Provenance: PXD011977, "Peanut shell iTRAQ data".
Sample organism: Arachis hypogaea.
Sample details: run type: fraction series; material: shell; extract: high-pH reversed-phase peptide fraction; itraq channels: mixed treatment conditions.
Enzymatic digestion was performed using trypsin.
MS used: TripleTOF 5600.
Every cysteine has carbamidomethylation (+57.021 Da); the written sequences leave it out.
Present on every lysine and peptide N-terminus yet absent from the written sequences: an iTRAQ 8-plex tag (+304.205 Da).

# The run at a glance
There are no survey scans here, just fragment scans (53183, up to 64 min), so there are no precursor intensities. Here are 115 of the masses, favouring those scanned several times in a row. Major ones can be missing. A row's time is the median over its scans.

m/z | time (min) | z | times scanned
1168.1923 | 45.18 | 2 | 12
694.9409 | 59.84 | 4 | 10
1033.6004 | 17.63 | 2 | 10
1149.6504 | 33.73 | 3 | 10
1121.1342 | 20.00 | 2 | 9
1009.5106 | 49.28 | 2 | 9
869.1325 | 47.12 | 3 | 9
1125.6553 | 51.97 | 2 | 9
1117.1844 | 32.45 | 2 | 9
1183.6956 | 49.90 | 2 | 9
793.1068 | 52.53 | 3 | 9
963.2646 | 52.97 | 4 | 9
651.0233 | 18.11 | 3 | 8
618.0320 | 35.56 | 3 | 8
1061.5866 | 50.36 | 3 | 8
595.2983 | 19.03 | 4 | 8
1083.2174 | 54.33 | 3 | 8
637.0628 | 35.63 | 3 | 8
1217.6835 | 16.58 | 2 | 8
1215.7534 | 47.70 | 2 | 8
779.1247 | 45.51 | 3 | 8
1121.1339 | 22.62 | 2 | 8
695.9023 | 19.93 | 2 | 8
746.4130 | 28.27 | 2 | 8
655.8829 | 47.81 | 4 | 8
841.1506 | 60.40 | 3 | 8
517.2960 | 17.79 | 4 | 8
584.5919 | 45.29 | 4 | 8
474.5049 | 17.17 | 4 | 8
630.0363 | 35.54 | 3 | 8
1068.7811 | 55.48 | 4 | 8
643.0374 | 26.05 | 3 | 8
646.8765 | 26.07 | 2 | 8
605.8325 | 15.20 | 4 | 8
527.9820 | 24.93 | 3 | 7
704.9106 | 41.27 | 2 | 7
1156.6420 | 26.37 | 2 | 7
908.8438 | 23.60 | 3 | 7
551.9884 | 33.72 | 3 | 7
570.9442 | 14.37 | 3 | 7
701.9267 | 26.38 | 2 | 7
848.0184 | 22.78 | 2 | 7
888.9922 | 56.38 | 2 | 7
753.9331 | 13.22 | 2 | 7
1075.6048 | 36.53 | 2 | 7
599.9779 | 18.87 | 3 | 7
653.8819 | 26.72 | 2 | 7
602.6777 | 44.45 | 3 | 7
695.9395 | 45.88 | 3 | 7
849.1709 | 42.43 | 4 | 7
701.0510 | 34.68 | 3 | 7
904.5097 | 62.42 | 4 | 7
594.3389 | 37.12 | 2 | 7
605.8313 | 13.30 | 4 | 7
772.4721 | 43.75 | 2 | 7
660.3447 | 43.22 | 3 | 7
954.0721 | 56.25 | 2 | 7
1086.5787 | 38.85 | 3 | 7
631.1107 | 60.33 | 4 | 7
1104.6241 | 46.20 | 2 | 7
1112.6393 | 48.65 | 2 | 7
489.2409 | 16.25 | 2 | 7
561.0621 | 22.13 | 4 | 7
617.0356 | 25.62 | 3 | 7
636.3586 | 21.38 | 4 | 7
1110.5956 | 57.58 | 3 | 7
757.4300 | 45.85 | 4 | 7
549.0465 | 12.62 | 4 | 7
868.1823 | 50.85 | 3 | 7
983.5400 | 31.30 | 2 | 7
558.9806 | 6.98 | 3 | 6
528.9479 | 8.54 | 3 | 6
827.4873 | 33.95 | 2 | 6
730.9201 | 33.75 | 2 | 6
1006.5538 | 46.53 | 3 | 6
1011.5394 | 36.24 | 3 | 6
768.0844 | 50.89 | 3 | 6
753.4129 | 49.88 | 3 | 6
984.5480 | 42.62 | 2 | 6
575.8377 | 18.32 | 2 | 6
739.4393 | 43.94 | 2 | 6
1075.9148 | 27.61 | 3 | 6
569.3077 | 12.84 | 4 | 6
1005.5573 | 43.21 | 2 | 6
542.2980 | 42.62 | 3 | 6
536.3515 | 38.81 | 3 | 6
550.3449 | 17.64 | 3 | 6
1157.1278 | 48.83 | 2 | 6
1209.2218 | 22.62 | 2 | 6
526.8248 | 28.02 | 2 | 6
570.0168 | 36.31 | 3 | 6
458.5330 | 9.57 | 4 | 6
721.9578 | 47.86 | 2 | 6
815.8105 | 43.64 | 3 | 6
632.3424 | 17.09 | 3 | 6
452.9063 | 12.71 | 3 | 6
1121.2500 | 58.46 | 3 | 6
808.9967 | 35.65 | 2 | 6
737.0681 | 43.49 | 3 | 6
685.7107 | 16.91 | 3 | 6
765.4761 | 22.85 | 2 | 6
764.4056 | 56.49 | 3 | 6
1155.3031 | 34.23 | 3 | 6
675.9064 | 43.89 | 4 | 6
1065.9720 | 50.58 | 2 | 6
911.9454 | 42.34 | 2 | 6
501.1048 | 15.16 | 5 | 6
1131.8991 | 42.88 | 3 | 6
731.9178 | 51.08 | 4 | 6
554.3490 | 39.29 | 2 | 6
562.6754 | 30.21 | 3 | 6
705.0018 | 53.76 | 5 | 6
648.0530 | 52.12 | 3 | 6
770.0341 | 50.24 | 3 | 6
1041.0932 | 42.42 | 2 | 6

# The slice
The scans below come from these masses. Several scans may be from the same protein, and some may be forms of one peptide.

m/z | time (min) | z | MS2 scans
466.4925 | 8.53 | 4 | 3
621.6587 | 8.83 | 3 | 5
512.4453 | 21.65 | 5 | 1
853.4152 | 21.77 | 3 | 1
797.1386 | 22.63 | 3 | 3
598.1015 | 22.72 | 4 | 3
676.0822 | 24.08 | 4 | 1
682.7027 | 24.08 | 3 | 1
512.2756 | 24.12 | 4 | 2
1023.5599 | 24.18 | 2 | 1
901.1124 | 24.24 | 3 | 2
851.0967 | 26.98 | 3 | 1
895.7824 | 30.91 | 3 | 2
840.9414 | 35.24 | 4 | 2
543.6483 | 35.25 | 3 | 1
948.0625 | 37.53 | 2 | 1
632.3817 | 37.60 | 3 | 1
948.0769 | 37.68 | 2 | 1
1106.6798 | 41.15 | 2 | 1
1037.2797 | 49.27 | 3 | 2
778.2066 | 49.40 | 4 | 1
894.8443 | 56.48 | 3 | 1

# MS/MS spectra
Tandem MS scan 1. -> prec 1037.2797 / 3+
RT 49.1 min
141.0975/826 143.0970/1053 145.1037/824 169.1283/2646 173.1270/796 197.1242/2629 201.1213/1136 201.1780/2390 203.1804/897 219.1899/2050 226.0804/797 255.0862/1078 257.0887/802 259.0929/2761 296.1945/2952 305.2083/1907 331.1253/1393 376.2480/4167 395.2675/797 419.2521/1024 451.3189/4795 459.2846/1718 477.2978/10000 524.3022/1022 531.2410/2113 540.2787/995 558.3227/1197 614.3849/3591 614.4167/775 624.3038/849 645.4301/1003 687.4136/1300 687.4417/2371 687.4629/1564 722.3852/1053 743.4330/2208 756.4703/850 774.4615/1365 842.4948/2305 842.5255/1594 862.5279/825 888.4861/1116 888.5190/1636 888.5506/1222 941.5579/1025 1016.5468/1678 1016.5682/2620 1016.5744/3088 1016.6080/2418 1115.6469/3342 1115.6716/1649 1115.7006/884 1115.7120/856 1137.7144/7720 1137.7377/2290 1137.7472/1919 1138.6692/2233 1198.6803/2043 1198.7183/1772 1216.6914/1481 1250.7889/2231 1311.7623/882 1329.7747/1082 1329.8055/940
Fragment annotation:
451.3189 → y1
614.3849 → y2
743.4330 → y3
842.4948 → y4
941.5579 → y5
1250.7889 → y8
376.2480 → b1
477.2978 → b2
687.4417 → b4
774.4615 → b5
888.5190 → b6
1016.5682 → b7
1115.6469 → b8
1216.6914 → b9
1329.7747 → b10
459.2846 → b2-18
756.4703 → b5-18
1198.6803 → b9-18
1311.7623 → b10-18
331.1253 → int SNE
395.2675 → int PVVV
540.2787 → int PLSNQ
Best candidate: ATPLSNQVTISLSNELPVVVEYK
Confidence: high

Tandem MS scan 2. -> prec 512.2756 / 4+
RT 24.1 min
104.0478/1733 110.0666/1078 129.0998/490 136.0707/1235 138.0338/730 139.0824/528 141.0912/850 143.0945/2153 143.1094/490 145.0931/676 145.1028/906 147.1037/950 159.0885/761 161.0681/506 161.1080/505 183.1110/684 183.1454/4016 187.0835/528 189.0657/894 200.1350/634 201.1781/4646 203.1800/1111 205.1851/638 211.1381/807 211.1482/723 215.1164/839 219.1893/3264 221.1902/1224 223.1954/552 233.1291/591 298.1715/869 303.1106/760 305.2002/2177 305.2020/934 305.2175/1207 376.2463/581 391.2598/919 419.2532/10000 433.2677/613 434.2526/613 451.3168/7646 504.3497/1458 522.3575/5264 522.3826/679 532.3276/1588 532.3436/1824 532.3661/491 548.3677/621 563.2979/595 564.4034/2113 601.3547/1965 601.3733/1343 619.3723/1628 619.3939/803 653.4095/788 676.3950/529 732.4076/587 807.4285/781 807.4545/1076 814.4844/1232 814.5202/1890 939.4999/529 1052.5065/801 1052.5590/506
Fragment annotation:
451.3168 → y1
522.3575 → y2
419.2532 → b1
532.3436 → b2
619.3723 → b3
807.4285 → b5
1052.5065 → b7
601.3547 → b3-18
732.4076 → b4-18
391.2598 → a1
504.3497 → a2
303.1106 → int GMN
Best candidate: NISMGMNLNNMAK
Confidence: high

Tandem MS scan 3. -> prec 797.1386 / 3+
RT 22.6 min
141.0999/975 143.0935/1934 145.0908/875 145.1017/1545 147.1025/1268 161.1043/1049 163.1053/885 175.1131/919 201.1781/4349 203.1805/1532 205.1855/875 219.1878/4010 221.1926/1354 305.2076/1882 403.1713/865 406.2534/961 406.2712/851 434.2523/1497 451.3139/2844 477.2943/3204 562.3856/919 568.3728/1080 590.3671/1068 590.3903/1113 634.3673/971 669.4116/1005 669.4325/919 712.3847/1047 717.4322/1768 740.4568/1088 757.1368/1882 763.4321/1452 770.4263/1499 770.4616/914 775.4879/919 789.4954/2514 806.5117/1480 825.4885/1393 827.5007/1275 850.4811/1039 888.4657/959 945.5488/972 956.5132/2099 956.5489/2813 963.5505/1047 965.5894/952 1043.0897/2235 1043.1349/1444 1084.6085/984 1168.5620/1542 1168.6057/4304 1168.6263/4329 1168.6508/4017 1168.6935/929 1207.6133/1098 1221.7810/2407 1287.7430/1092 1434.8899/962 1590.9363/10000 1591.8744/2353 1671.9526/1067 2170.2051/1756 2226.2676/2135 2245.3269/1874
Fragment annotation:
770.4263 → y6
956.5132 → y8
1168.6057 → y10
1671.9526 → y12
406.2534 → b1
477.2943 → b2
590.3903 → b3
1221.7810 → b6
717.4322 → b8^2
956.5489 → b12-18^2
562.3856 → a3
Best candidate: TAIQAKPDSVYFVVSR
Confidence: fairly high

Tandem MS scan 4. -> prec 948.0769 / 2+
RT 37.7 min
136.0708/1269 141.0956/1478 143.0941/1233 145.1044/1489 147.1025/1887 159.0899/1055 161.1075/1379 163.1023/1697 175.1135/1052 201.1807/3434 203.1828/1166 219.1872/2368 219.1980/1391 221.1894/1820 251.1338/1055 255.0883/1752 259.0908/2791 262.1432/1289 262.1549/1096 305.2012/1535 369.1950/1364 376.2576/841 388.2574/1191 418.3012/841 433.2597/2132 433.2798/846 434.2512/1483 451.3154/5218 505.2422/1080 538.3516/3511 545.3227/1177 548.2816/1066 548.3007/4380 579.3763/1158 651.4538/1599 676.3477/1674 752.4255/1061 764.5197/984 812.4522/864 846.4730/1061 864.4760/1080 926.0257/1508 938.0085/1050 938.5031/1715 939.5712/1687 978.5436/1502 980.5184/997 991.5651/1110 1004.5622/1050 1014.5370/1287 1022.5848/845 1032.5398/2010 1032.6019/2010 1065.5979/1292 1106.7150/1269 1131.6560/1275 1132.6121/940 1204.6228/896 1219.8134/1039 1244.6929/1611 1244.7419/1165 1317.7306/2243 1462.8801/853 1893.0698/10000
Fragment annotation:
451.3154 → y1
538.3516 → y2
764.5197 → y4
1462.8801 → y10
433.2798 → b1
548.3007 → b2
676.3477 → b3
846.4730 → b5
1032.5398 → b6
1244.6929 → b8
1014.5370 → b6-18
159.0899 → Imm-W
Best candidate: QDQLGWVLLSK
Confidence: high

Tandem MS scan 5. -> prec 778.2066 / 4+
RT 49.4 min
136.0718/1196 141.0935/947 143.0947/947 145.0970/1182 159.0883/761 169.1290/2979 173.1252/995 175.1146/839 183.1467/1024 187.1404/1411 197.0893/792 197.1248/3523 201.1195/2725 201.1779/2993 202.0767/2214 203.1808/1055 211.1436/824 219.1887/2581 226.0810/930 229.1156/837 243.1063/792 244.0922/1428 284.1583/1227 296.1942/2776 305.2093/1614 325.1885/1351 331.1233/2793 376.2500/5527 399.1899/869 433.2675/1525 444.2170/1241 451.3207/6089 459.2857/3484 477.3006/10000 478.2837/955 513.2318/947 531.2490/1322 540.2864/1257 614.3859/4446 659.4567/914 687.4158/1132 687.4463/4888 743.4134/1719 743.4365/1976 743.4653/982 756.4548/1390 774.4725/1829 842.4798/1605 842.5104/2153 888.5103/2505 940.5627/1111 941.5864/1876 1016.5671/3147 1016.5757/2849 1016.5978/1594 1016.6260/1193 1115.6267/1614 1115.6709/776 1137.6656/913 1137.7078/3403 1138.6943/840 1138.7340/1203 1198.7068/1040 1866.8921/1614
The same neutral mass as scan 1, at another charge and at about the same time. Shared peaks include scan 1's b4, b5, b6, b7, b8, y1, y2 and y4.
Fragment annotation:
451.3207 → y1
614.3859 → y2
743.4134 → y3
842.4798 → y4
1137.6656 → y7
376.2500 → b1
477.3006 → b2
687.4463 → b4
774.4725 → b5
888.5103 → b6
1016.5671 → b7
1115.6267 → b8
459.2857 → b2-18
756.4548 → b5-18
331.1233 → int SNE
Best candidate: ATPLSNQVTISLSNELPVVVEYK
Confidence: high

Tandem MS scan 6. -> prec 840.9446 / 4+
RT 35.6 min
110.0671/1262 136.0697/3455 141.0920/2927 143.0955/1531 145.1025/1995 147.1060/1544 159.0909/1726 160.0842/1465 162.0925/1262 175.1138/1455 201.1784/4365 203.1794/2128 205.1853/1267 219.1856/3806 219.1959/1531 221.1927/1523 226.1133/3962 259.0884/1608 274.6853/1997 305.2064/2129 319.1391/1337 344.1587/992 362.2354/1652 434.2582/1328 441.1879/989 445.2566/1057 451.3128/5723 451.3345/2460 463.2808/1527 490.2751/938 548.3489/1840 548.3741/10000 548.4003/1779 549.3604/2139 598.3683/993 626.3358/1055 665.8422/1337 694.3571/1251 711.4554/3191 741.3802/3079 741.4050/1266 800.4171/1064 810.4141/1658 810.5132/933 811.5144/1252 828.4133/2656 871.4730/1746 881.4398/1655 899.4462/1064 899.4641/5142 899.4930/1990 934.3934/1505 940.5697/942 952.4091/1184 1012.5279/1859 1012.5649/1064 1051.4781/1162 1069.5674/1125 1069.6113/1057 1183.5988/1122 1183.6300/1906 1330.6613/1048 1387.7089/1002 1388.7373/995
Fragment annotation:
451.3128 → y1
548.3741 → y2
274.6853 → y2^2
810.5132 → y4
362.2354 → b1
463.2808 → b2
626.3358 → b3
741.3802 → b4
828.4133 → b5
899.4462 → b6
1012.5279 → b7
1069.5674 → b8
1183.5988 → b9
1330.6613 → b10
881.4398 → b6-18
800.4171 → a5
319.1391 → int GNF
Best candidate: GTYDSAIGNFGIPQYGGSM[+15.9949]AGSVVYPK
Confidence: high

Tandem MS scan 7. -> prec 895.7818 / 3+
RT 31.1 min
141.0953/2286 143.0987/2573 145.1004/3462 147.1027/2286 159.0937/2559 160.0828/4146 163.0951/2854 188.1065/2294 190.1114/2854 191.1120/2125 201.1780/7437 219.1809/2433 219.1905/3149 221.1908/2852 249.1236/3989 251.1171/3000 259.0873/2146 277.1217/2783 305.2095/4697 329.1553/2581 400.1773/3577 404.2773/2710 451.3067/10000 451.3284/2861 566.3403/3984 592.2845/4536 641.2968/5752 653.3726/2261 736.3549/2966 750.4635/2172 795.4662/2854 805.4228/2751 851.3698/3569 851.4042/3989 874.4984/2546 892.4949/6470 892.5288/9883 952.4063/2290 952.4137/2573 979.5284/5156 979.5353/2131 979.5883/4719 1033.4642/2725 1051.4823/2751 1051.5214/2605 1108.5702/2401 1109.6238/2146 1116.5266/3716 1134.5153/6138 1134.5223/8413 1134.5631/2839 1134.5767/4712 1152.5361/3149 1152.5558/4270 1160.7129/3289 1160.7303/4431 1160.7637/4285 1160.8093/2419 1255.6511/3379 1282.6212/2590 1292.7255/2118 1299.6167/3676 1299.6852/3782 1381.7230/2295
Fragment annotation:
566.3403 → y2
795.4662 → y4
892.4949 → y5
979.5353 → y6
1108.5702 → y7
1255.6511 → y8
592.2845 → b3
736.3549 → b5
851.3698 → b6
952.4137 → b7
1051.4823 → b8
1152.5361 → b9
1299.6167 → b10
874.4984 → y5-18
1033.4642 → b8-18
1134.5223 → b9-18
Best candidate: GDDGSDTVTFMFESPTQDK
Confidence: high

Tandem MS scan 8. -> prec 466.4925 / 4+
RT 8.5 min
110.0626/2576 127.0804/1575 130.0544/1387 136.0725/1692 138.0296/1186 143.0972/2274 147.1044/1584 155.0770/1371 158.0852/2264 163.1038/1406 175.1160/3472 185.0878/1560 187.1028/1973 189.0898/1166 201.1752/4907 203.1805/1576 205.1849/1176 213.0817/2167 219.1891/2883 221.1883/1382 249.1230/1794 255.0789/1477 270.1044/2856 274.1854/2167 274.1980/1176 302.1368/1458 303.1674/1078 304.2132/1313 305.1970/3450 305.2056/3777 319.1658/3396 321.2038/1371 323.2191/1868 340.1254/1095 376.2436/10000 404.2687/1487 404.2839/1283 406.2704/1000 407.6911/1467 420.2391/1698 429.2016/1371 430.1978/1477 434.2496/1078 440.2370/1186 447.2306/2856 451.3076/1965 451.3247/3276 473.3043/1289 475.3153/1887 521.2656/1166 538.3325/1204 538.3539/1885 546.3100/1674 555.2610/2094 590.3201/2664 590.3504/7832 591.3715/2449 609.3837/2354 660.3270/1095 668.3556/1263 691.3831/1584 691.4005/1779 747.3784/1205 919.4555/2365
Fragment annotation:
175.1160 → y1
447.2306 → y4
546.3100 → y5
747.3784 → y7
376.2436 → b1
475.3153 → b2
590.3504 → b3
430.1978 → y4-17
Best candidate: AVDVTGPDGSNVQGSR
Confidence: fairly high

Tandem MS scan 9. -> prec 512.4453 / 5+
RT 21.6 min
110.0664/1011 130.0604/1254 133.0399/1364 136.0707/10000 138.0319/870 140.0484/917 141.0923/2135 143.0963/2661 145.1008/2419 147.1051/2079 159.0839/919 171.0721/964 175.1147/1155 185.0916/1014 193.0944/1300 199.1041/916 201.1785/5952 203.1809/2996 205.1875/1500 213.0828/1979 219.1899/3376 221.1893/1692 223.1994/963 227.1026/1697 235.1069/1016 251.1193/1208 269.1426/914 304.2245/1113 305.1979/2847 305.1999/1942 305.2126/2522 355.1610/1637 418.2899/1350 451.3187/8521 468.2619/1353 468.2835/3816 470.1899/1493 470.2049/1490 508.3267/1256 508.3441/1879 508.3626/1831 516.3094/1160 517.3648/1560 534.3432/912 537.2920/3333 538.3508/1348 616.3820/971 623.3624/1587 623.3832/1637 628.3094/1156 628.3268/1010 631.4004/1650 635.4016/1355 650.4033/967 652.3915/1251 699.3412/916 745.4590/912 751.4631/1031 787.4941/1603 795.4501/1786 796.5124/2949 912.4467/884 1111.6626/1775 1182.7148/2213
Fragment annotation:
451.3187 → y1
508.3441 → y2
623.3624 → y3
468.2835 → b1
628.3094 → b2
699.3412 → b3
305.2126 → intact tag
Best candidate: YCAPDPEQDFSTGYDGK
Confidence: fairly high

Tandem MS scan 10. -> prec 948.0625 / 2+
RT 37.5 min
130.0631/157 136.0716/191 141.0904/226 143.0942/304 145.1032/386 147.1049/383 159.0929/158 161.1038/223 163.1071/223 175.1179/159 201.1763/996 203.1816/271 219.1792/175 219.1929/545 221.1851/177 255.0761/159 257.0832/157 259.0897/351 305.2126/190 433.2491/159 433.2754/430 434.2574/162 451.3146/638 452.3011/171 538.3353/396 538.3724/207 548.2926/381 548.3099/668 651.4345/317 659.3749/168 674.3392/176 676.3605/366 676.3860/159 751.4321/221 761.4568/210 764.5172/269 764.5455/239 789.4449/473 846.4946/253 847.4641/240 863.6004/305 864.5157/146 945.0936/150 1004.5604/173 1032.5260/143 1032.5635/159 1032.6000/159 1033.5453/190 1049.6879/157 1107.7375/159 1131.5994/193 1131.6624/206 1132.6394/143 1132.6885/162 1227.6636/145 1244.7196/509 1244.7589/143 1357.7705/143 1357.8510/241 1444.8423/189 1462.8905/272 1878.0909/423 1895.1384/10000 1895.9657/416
The same precursor as scan 4 and at about the same time. The peaks in common include scan 4's b1, b2, b3, b6, y1 and y4.
Fragment annotation:
451.3146 → y1
651.4345 → y3
764.5172 → y4
863.6004 → y5
433.2754 → b1
548.2926 → b2
676.3605 → b3
789.4449 → b4
1032.5260 → b6
1131.5994 → b7
1357.7705 → b9
1444.8423 → y10-18
1227.6636 → b8-17
159.0929 → Imm-W
305.2126 → intact tag
Best candidate: QDQLGWVLLSK
Confidence: high

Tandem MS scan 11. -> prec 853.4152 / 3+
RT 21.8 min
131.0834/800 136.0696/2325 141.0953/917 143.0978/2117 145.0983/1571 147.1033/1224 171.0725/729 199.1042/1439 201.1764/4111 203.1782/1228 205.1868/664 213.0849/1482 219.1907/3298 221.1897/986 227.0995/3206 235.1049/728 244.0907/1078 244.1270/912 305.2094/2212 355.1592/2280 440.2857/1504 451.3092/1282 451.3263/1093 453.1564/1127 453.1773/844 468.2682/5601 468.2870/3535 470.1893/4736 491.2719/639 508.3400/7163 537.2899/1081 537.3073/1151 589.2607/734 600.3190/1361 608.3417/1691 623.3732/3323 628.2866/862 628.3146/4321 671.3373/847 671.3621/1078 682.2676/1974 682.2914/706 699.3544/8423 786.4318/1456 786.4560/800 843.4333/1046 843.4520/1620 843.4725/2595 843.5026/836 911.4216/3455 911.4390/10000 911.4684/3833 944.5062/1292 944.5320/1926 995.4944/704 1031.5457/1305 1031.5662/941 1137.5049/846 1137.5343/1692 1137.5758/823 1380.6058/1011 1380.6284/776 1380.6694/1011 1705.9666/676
The same neutral mass as scan 9, at another charge and at about the same time. Shared peaks include that scan's b2, b3, y1, y2 and y3.
Fragment annotation:
451.3263 → y1
508.3400 → y2
623.3732 → y3
786.4318 → y4
843.4520 → y5
944.5062 → y6
1031.5457 → y7
468.2682 → b1
628.3146 → b2
699.3544 → b3
911.4216 → b5
1137.5049 → b7
1380.6058 → b9
440.2857 → a1
600.3190 → a2
671.3373 → a3
355.1592 → int PEQ
470.1893 → int DPEQ
682.2676 → int PDPEQD
Best candidate: YCAPDPEQDFSTGYDGK
Confidence: high

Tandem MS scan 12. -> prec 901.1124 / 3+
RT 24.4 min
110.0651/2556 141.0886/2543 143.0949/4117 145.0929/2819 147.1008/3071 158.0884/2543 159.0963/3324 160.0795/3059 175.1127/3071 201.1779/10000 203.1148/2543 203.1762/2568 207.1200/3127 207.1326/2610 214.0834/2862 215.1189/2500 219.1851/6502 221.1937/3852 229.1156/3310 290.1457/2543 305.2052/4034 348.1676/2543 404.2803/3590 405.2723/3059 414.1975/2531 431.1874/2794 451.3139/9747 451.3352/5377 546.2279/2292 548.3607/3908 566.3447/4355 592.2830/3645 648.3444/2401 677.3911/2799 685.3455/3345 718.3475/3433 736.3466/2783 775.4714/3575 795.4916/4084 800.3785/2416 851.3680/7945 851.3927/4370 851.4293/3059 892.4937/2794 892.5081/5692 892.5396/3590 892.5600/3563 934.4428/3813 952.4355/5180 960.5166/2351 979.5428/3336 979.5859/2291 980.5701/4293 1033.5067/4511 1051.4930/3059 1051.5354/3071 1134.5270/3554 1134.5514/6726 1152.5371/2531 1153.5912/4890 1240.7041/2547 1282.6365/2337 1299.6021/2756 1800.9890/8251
Against scan 7, this peptide measures about 15.99 Da heavier. Shared peaks include that scan's b5, b6, b8, b9, b10, y2, y5 and y6.
Fragment annotation:
451.3139 → y1
566.3447 → y2
892.5081 → y5
979.5428 → y6
592.2830 → b3
736.3466 → b5
851.3680 → b6
1051.4930 → b8
1152.5371 → b9
1299.6021 → b10
1134.5270 → b9-18
414.1975 → int SPTQ
Best candidate: GDDGSDTVTFM[+15.9949]FESPTQDK
Confidence: high

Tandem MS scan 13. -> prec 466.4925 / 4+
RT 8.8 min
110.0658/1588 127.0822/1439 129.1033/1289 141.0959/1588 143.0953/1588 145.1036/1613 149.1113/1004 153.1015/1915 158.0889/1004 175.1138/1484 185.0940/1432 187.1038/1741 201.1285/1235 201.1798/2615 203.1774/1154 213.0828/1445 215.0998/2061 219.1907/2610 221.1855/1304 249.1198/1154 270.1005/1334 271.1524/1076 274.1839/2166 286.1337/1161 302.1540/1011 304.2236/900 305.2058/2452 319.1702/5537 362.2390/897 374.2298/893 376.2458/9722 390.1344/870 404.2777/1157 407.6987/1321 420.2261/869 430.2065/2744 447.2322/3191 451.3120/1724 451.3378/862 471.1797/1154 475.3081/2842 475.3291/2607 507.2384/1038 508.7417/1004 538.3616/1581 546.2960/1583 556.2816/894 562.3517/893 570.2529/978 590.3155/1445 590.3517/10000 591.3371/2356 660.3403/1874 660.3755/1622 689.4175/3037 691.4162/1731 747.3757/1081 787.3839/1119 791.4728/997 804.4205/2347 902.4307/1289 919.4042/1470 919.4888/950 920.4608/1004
The same precursor as scan 8 and at about the same time. Recurring here: that scan's b1, b3, y4 and y7.
Fragment annotation:
319.1702 → y3
447.2322 → y4
546.2960 → y5
660.3403 → y6
747.3757 → y7
508.7417 → y10^2
376.2458 → b1
590.3517 → b3
689.4175 → b4
430.2065 → y4-17
787.3839 → y8-17
562.3517 → a3
570.2529 → int PDGSNV
Best candidate: AVDVTGPDGSNVQGSR
Confidence: high

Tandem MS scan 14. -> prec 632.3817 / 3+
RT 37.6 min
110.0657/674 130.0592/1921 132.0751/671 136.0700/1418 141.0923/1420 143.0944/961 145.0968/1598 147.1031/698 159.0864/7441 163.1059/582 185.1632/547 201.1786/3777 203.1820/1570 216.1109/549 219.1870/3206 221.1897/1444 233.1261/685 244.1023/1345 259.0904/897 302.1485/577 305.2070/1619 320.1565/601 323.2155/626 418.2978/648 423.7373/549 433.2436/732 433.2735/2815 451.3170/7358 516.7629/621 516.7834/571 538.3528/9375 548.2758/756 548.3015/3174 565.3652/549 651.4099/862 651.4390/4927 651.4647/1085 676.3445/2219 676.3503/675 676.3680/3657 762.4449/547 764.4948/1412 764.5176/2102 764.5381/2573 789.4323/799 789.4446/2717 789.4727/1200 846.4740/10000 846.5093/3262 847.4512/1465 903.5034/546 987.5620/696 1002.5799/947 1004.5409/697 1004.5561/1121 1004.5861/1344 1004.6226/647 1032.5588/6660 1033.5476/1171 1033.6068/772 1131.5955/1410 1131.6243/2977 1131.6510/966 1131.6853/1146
Same neutral mass as scan 10, in a different charge state and at about the same time. Shared peaks include scan 10's b1, b2, b3, b4, b7, y1, y3 and y4.
Fragment annotation:
451.3170 → y1
538.3528 → y2
651.4390 → y3
764.5176 → y4
433.2735 → b1
548.3015 → b2
676.3503 → b3
789.4446 → b4
846.4740 → b5
1032.5588 → b6
1131.6243 → b7
1004.5561 → a6
Best candidate: QDQLGWVLLSK
Confidence: high

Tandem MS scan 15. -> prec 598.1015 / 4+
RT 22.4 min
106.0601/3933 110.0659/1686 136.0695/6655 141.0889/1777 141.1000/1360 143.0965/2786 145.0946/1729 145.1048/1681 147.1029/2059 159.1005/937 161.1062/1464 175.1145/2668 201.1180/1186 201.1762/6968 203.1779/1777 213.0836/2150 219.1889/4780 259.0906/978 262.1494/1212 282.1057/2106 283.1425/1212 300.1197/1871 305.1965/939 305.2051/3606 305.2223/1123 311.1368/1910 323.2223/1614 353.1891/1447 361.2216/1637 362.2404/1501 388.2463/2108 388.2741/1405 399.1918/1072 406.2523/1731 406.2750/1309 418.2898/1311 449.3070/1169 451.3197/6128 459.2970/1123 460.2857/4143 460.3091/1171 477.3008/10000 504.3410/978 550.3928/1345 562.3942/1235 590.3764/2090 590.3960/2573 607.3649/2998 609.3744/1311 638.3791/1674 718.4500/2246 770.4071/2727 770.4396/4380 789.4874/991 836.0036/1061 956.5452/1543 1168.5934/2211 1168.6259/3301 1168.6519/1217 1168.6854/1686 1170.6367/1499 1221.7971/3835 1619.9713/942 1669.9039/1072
The same neutral mass as scan 3, in a different charge state and at about the same time. Shared peaks include scan 3's b1, b2, b3, b6 and y10.
Fragment annotation:
262.1494 → y2
361.2216 → y3
460.2857 → y4
607.3649 → y5
770.4071 → y6
1168.5934 → y10
638.3791 → y14^3
406.2523 → b1
477.3008 → b2
590.3764 → b3
718.4500 → b4
789.4874 → b5
1221.7971 → b6
1619.9713 → b10
459.2970 → b2-18
956.5452 → b12-18^2
449.3070 → a2
562.3942 → a3
300.1197 → int PDS
399.1918 → int PDSV
Best candidate: TAIQAKPDSVYFVVSR
Confidence: high

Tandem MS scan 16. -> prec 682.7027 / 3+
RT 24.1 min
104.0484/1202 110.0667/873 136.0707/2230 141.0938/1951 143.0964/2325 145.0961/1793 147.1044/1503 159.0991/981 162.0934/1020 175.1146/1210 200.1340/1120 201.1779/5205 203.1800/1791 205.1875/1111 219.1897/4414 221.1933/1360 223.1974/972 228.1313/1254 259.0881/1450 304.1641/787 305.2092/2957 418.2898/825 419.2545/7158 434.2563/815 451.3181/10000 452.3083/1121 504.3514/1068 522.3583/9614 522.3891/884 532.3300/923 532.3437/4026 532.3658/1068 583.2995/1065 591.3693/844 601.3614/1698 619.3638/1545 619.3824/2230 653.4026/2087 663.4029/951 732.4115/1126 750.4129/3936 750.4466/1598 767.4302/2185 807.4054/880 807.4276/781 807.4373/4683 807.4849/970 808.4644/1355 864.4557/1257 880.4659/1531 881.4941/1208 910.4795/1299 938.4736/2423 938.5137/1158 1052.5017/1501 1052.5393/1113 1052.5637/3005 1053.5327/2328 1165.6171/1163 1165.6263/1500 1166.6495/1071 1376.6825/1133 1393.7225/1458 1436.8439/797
Same neutral mass as scan 2, in a different charge state and at about the same time. The peaks in common include scan 2's b1, b2, b3, b5, b7, y1 and y2.
Fragment annotation:
451.3181 → y1
522.3583 → y2
653.4026 → y3
767.4302 → y4
881.4941 → y5
419.2545 → b1
532.3437 → b2
619.3638 → b3
750.4129 → b4
807.4373 → b5
938.4736 → b6
1052.5017 → b7
1165.6171 → b8
864.4557 → y5-17
601.3614 → b3-18
732.4115 → b4-18
1376.6825 → b10-17
504.3514 → a2
591.3693 → a3
910.4795 → a6
Best candidate: NISMGMNLNNMAK
Confidence: high

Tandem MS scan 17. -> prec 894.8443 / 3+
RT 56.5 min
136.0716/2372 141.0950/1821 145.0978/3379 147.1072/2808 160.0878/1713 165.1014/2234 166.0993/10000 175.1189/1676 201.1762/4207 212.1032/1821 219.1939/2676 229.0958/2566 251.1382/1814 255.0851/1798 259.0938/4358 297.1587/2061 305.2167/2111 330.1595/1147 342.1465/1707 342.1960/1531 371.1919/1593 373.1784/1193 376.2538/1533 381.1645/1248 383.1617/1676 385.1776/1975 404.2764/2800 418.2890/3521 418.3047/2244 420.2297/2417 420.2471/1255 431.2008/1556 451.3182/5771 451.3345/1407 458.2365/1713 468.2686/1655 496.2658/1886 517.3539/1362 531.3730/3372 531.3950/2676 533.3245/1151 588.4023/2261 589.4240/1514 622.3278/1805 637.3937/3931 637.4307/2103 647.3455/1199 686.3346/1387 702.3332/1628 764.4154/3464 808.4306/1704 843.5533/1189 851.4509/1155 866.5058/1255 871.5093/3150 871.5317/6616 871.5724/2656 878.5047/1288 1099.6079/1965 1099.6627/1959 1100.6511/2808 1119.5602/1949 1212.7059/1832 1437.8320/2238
Fragment annotation:
451.3182 → y1
637.3937 → y2
418.2890 → b1
531.3730 → b2
588.4023 → b3
871.5093 → b6
1099.6079 → b8
1212.7059 → b9
1437.8320 → b12-18
Best candidate: LLGPGEPMLATAAEFEIWK at M+1
Confidence: fairly high

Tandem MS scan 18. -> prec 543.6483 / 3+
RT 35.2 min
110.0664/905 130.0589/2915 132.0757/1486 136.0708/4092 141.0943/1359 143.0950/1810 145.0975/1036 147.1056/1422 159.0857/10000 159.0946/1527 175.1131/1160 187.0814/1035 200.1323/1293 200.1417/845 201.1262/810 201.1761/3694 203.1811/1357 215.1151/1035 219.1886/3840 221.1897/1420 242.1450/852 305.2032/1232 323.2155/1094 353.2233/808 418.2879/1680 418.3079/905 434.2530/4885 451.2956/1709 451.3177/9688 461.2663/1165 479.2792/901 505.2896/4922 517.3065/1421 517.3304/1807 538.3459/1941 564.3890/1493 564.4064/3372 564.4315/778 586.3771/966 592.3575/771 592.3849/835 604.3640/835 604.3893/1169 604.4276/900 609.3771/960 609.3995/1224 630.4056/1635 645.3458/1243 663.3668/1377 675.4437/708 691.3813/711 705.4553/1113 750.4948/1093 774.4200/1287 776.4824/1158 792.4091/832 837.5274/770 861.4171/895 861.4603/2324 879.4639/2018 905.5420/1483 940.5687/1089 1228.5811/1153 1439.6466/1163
Fragment annotation:
451.3177 → y1
564.4064 → y2
750.4948 → y3
837.5274 → y4
434.2530 → b1
505.2896 → b2
691.3813 → b3
792.4091 → b4
879.4639 → b5
461.2663 → y5-17^2
774.4200 → b4-18
861.4603 → b5-18
663.3668 → a3
159.0946 → Imm-W
Best candidate: EAWTSWLK
Confidence: high

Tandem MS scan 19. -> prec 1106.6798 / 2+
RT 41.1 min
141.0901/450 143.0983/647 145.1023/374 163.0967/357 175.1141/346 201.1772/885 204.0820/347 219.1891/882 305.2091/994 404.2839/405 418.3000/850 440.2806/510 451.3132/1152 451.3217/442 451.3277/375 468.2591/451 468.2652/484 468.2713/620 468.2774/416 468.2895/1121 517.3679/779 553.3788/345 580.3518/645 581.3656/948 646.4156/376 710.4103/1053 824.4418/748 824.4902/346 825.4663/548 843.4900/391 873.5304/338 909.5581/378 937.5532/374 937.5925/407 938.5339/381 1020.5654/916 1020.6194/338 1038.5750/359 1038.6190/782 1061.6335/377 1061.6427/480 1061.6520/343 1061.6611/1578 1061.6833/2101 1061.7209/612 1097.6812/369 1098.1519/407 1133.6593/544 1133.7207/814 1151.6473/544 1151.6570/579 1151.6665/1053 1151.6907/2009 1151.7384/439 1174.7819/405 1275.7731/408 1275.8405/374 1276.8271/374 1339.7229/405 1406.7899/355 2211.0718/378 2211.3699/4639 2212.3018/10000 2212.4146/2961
Fragment annotation:
451.3217 → y1
580.3518 → y2
1061.6520 → y7
1275.7731 → y9
468.2774 → b1
581.3656 → b2
710.4103 → b3
824.4418 → b4
1038.5750 → b6
1151.6570 → b7
1406.7899 → b10
1020.5654 → b6-18
1133.6593 → b7-18
440.2806 → a1
1098.1519 → precursor-17^2
2212.3018 → precursor
Best candidate: YIENITIPSALIEK
Confidence: high

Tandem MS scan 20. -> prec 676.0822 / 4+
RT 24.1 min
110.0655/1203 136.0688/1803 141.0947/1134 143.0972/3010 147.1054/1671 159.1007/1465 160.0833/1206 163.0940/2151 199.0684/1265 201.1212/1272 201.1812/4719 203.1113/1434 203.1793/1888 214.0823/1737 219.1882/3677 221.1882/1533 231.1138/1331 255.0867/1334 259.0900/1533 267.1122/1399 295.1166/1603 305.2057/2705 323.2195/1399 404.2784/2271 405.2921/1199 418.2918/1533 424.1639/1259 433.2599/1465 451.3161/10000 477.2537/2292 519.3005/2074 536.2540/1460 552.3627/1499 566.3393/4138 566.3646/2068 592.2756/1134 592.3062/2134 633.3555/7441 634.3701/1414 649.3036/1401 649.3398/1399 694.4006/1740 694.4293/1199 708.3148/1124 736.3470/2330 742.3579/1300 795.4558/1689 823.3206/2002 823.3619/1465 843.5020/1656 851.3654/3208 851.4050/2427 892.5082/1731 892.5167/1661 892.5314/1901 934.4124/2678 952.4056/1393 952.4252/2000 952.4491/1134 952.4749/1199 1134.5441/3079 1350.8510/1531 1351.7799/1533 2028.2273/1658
Same neutral mass as scan 12, at another charge and at about the same time. Recurring here: that scan's b5, b6, y1, y2 and y5.
Fragment annotation:
451.3161 → y1
566.3393 → y2
694.4006 → y3
795.4558 → y4
892.5082 → y5
477.2537 → b2
649.3036 → b4
736.3470 → b5
851.3654 → b6
952.4252 → b7
934.4124 → b7-18
1134.5441 → b9-18
Best candidate: GDDGSDTVTFM[+15.9949]FESPTQDK
Confidence: high

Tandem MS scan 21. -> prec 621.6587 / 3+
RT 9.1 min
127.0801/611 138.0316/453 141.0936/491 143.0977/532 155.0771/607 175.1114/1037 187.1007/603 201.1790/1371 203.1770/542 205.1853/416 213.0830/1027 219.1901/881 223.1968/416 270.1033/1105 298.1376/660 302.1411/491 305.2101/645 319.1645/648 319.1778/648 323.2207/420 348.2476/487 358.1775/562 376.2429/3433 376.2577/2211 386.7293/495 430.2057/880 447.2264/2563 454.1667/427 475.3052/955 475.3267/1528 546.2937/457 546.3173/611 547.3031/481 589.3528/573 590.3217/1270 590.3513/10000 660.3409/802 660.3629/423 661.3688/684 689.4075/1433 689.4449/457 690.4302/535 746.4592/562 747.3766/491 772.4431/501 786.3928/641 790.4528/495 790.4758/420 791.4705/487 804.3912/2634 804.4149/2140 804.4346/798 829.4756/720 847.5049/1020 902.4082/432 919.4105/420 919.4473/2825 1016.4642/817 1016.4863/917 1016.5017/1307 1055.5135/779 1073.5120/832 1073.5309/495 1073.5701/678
The same neutral mass as scan 8, at another charge. Recurring here: scan 8's b1, b2, b3, y4 and y7.
Fragment annotation:
319.1778 → y3
447.2264 → y4
546.2937 → y5
660.3409 → y6
747.3766 → y7
804.3912 → y8
919.4105 → y9
1016.4863 → y10
1073.5120 → y11
376.2429 → b1
475.3267 → b2
590.3513 → b3
689.4075 → b4
790.4528 → b5
302.1411 → y3-17
430.2057 → y4-17
786.3928 → y8-18
902.4082 → y9-17
772.4431 → b5-18
829.4756 → b6-18
305.2101 → intact tag
Best candidate: AVDVTGPDGSNVQGSR
Confidence: high

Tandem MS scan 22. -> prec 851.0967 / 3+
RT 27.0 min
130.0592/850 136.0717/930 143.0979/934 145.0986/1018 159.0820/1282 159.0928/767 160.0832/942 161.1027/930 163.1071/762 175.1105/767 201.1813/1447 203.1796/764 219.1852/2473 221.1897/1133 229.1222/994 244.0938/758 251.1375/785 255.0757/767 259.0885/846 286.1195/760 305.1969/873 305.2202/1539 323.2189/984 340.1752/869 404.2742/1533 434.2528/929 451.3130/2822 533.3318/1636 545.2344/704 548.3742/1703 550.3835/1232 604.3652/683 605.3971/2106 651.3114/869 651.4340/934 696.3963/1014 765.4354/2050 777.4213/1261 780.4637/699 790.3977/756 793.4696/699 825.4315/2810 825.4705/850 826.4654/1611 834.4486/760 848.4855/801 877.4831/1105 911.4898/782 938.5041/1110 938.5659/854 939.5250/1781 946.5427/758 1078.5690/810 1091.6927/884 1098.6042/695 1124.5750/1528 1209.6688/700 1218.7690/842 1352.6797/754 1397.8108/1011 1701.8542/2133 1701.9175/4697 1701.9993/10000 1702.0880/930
Fragment annotation:
451.3130 → y1
550.3835 → y2
404.2742 → b1
533.3318 → b2
696.3963 → b3
825.4315 → b4
938.5041 → b5
1124.5750 → b6
136.0717 → Imm-Y
159.0928 → Imm-W
Best candidate: VEYELWTNSNDECGVK
Confidence: medium

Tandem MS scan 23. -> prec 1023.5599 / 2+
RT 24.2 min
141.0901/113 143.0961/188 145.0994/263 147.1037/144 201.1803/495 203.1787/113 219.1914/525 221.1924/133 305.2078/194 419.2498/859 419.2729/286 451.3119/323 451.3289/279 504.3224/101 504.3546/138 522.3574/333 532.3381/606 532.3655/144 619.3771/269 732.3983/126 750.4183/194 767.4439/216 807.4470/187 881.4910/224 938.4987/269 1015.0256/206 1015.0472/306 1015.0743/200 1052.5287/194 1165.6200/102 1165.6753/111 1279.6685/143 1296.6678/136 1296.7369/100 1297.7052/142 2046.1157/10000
The same neutral mass as scan 16, at another charge and at about the same time. Shared peaks include that scan's b3, b4, b5, b8, y1, y2, y4 and y5.
Fragment annotation:
451.3119 → y1
522.3574 → y2
767.4439 → y4
881.4910 → y5
1296.6678 → y9
419.2498 → b1
532.3381 → b2
619.3771 → b3
750.4183 → b4
807.4470 → b5
938.4987 → b6
1052.5287 → b7
1165.6200 → b8
1279.6685 → b9
732.3983 → b4-18
504.3546 → a2
1015.0256 → precursor-17^2
Best candidate: NISMGMNLNNMAK
Confidence: high

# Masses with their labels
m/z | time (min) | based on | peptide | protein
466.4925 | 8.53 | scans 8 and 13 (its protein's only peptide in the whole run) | AVDVTGPDGSNVQGSR | Uncharacterized protein (A0A445A8H5) (rests on one peptide)
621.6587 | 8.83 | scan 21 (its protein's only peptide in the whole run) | AVDVTGPDGSNVQGSR | Uncharacterized protein (A0A445A8H5) (rests on one peptide)
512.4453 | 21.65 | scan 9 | YCAPDPEQDFSTGYDGK | EGF-like domain-containing protein (A0A445BF67)
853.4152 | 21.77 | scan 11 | YCAPDPEQDFSTGYDGK | EGF-like domain-containing protein (A0A445BF67)
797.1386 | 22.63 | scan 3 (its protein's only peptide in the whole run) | TAIQAKPDSVYFVVSR | Rubredoxin-like domain-containing protein (A0A444Z7Y5) (rests on one peptide)
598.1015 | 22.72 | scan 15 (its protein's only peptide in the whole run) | TAIQAKPDSVYFVVSR | Rubredoxin-like domain-containing protein (A0A444Z7Y5) (rests on one peptide)
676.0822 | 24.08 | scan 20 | GDDGSDTVTFM[+15.9949]FESPTQDK | DNA sliding clamp PCNA (A0A445CLH1)
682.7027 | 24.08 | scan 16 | NISMGMNLNNMAK | DNA sliding clamp PCNA (A0A445CLH1)
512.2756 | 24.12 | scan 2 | NISMGMNLNNMAK | DNA sliding clamp PCNA (A0A445CLH1)
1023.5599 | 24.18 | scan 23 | NISMGMNLNNMAK | DNA sliding clamp PCNA (A0A445CLH1)
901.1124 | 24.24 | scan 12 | GDDGSDTVTFM[+15.9949]FESPTQDK | DNA sliding clamp PCNA (A0A445CLH1)
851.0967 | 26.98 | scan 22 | VEYELWTNSNDECGVK (uncertain) | EGF-like domain-containing protein (A0A445BF67), if the peptide is right
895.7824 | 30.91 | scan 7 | GDDGSDTVTFMFESPTQDK | DNA sliding clamp PCNA (A0A445CLH1)
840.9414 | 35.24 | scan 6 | GTYDSAIGNFGIPQYGGSM[+15.9949]AGSVVYPK | EGF-like domain-containing protein (A0A445BF67)
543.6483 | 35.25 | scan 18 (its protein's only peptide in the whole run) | EAWTSWLK | Selenoprotein O (A0A444XUR1) (rests on one peptide)
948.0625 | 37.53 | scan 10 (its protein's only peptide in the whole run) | QDQLGWVLLSK | Protein SIEVE ELEMENT OCCLUSION B (A0A445E770) (rests on one peptide)
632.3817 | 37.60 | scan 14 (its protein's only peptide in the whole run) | QDQLGWVLLSK | Protein SIEVE ELEMENT OCCLUSION B (A0A445E770) (rests on one peptide)
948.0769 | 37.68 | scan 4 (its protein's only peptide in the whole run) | QDQLGWVLLSK | Protein SIEVE ELEMENT OCCLUSION B (A0A445E770) (rests on one peptide)
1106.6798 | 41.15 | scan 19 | YIENITIPSALIEK | EGF-like domain-containing protein (A0A445BF67)
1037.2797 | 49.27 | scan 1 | ATPLSNQVTISLSNELPVVVEYK | DNA sliding clamp PCNA (A0A445CLH1)
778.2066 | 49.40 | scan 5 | ATPLSNQVTISLSNELPVVVEYK | DNA sliding clamp PCNA (A0A445CLH1)
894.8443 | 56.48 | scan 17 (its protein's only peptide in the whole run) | LLGPGEPMLATAAEFEIWK at M+1 | Protein SIEVE ELEMENT OCCLUSION B (A0A445E770) (rests on one peptide)

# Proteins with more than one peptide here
- Scans 1, 2, 5, 7, 12, 16, 20 and 23: 3 peptides of DNA sliding clamp PCNA (Ahy_A06g026732, A0A445CLH1). These scans cover residues 65-77, 92-110 and 218-240 of its 266 residues.
- Scans 4, 10, 14 and 17: 2 peptides of Protein SIEVE ELEMENT OCCLUSION B (Ahy_A02g005455, A0A445E770). These scans cover residues 574-584 and 590-608 of its 696 residues.
- Scans 6, 9, 11 and 19: 3 peptides of EGF-like domain-containing protein (Ahy_A09g042227, A0A445BF67). These scans cover residues 45-71, 147-160 and 263-279 of its 652 residues. Scan 22 may belong here too.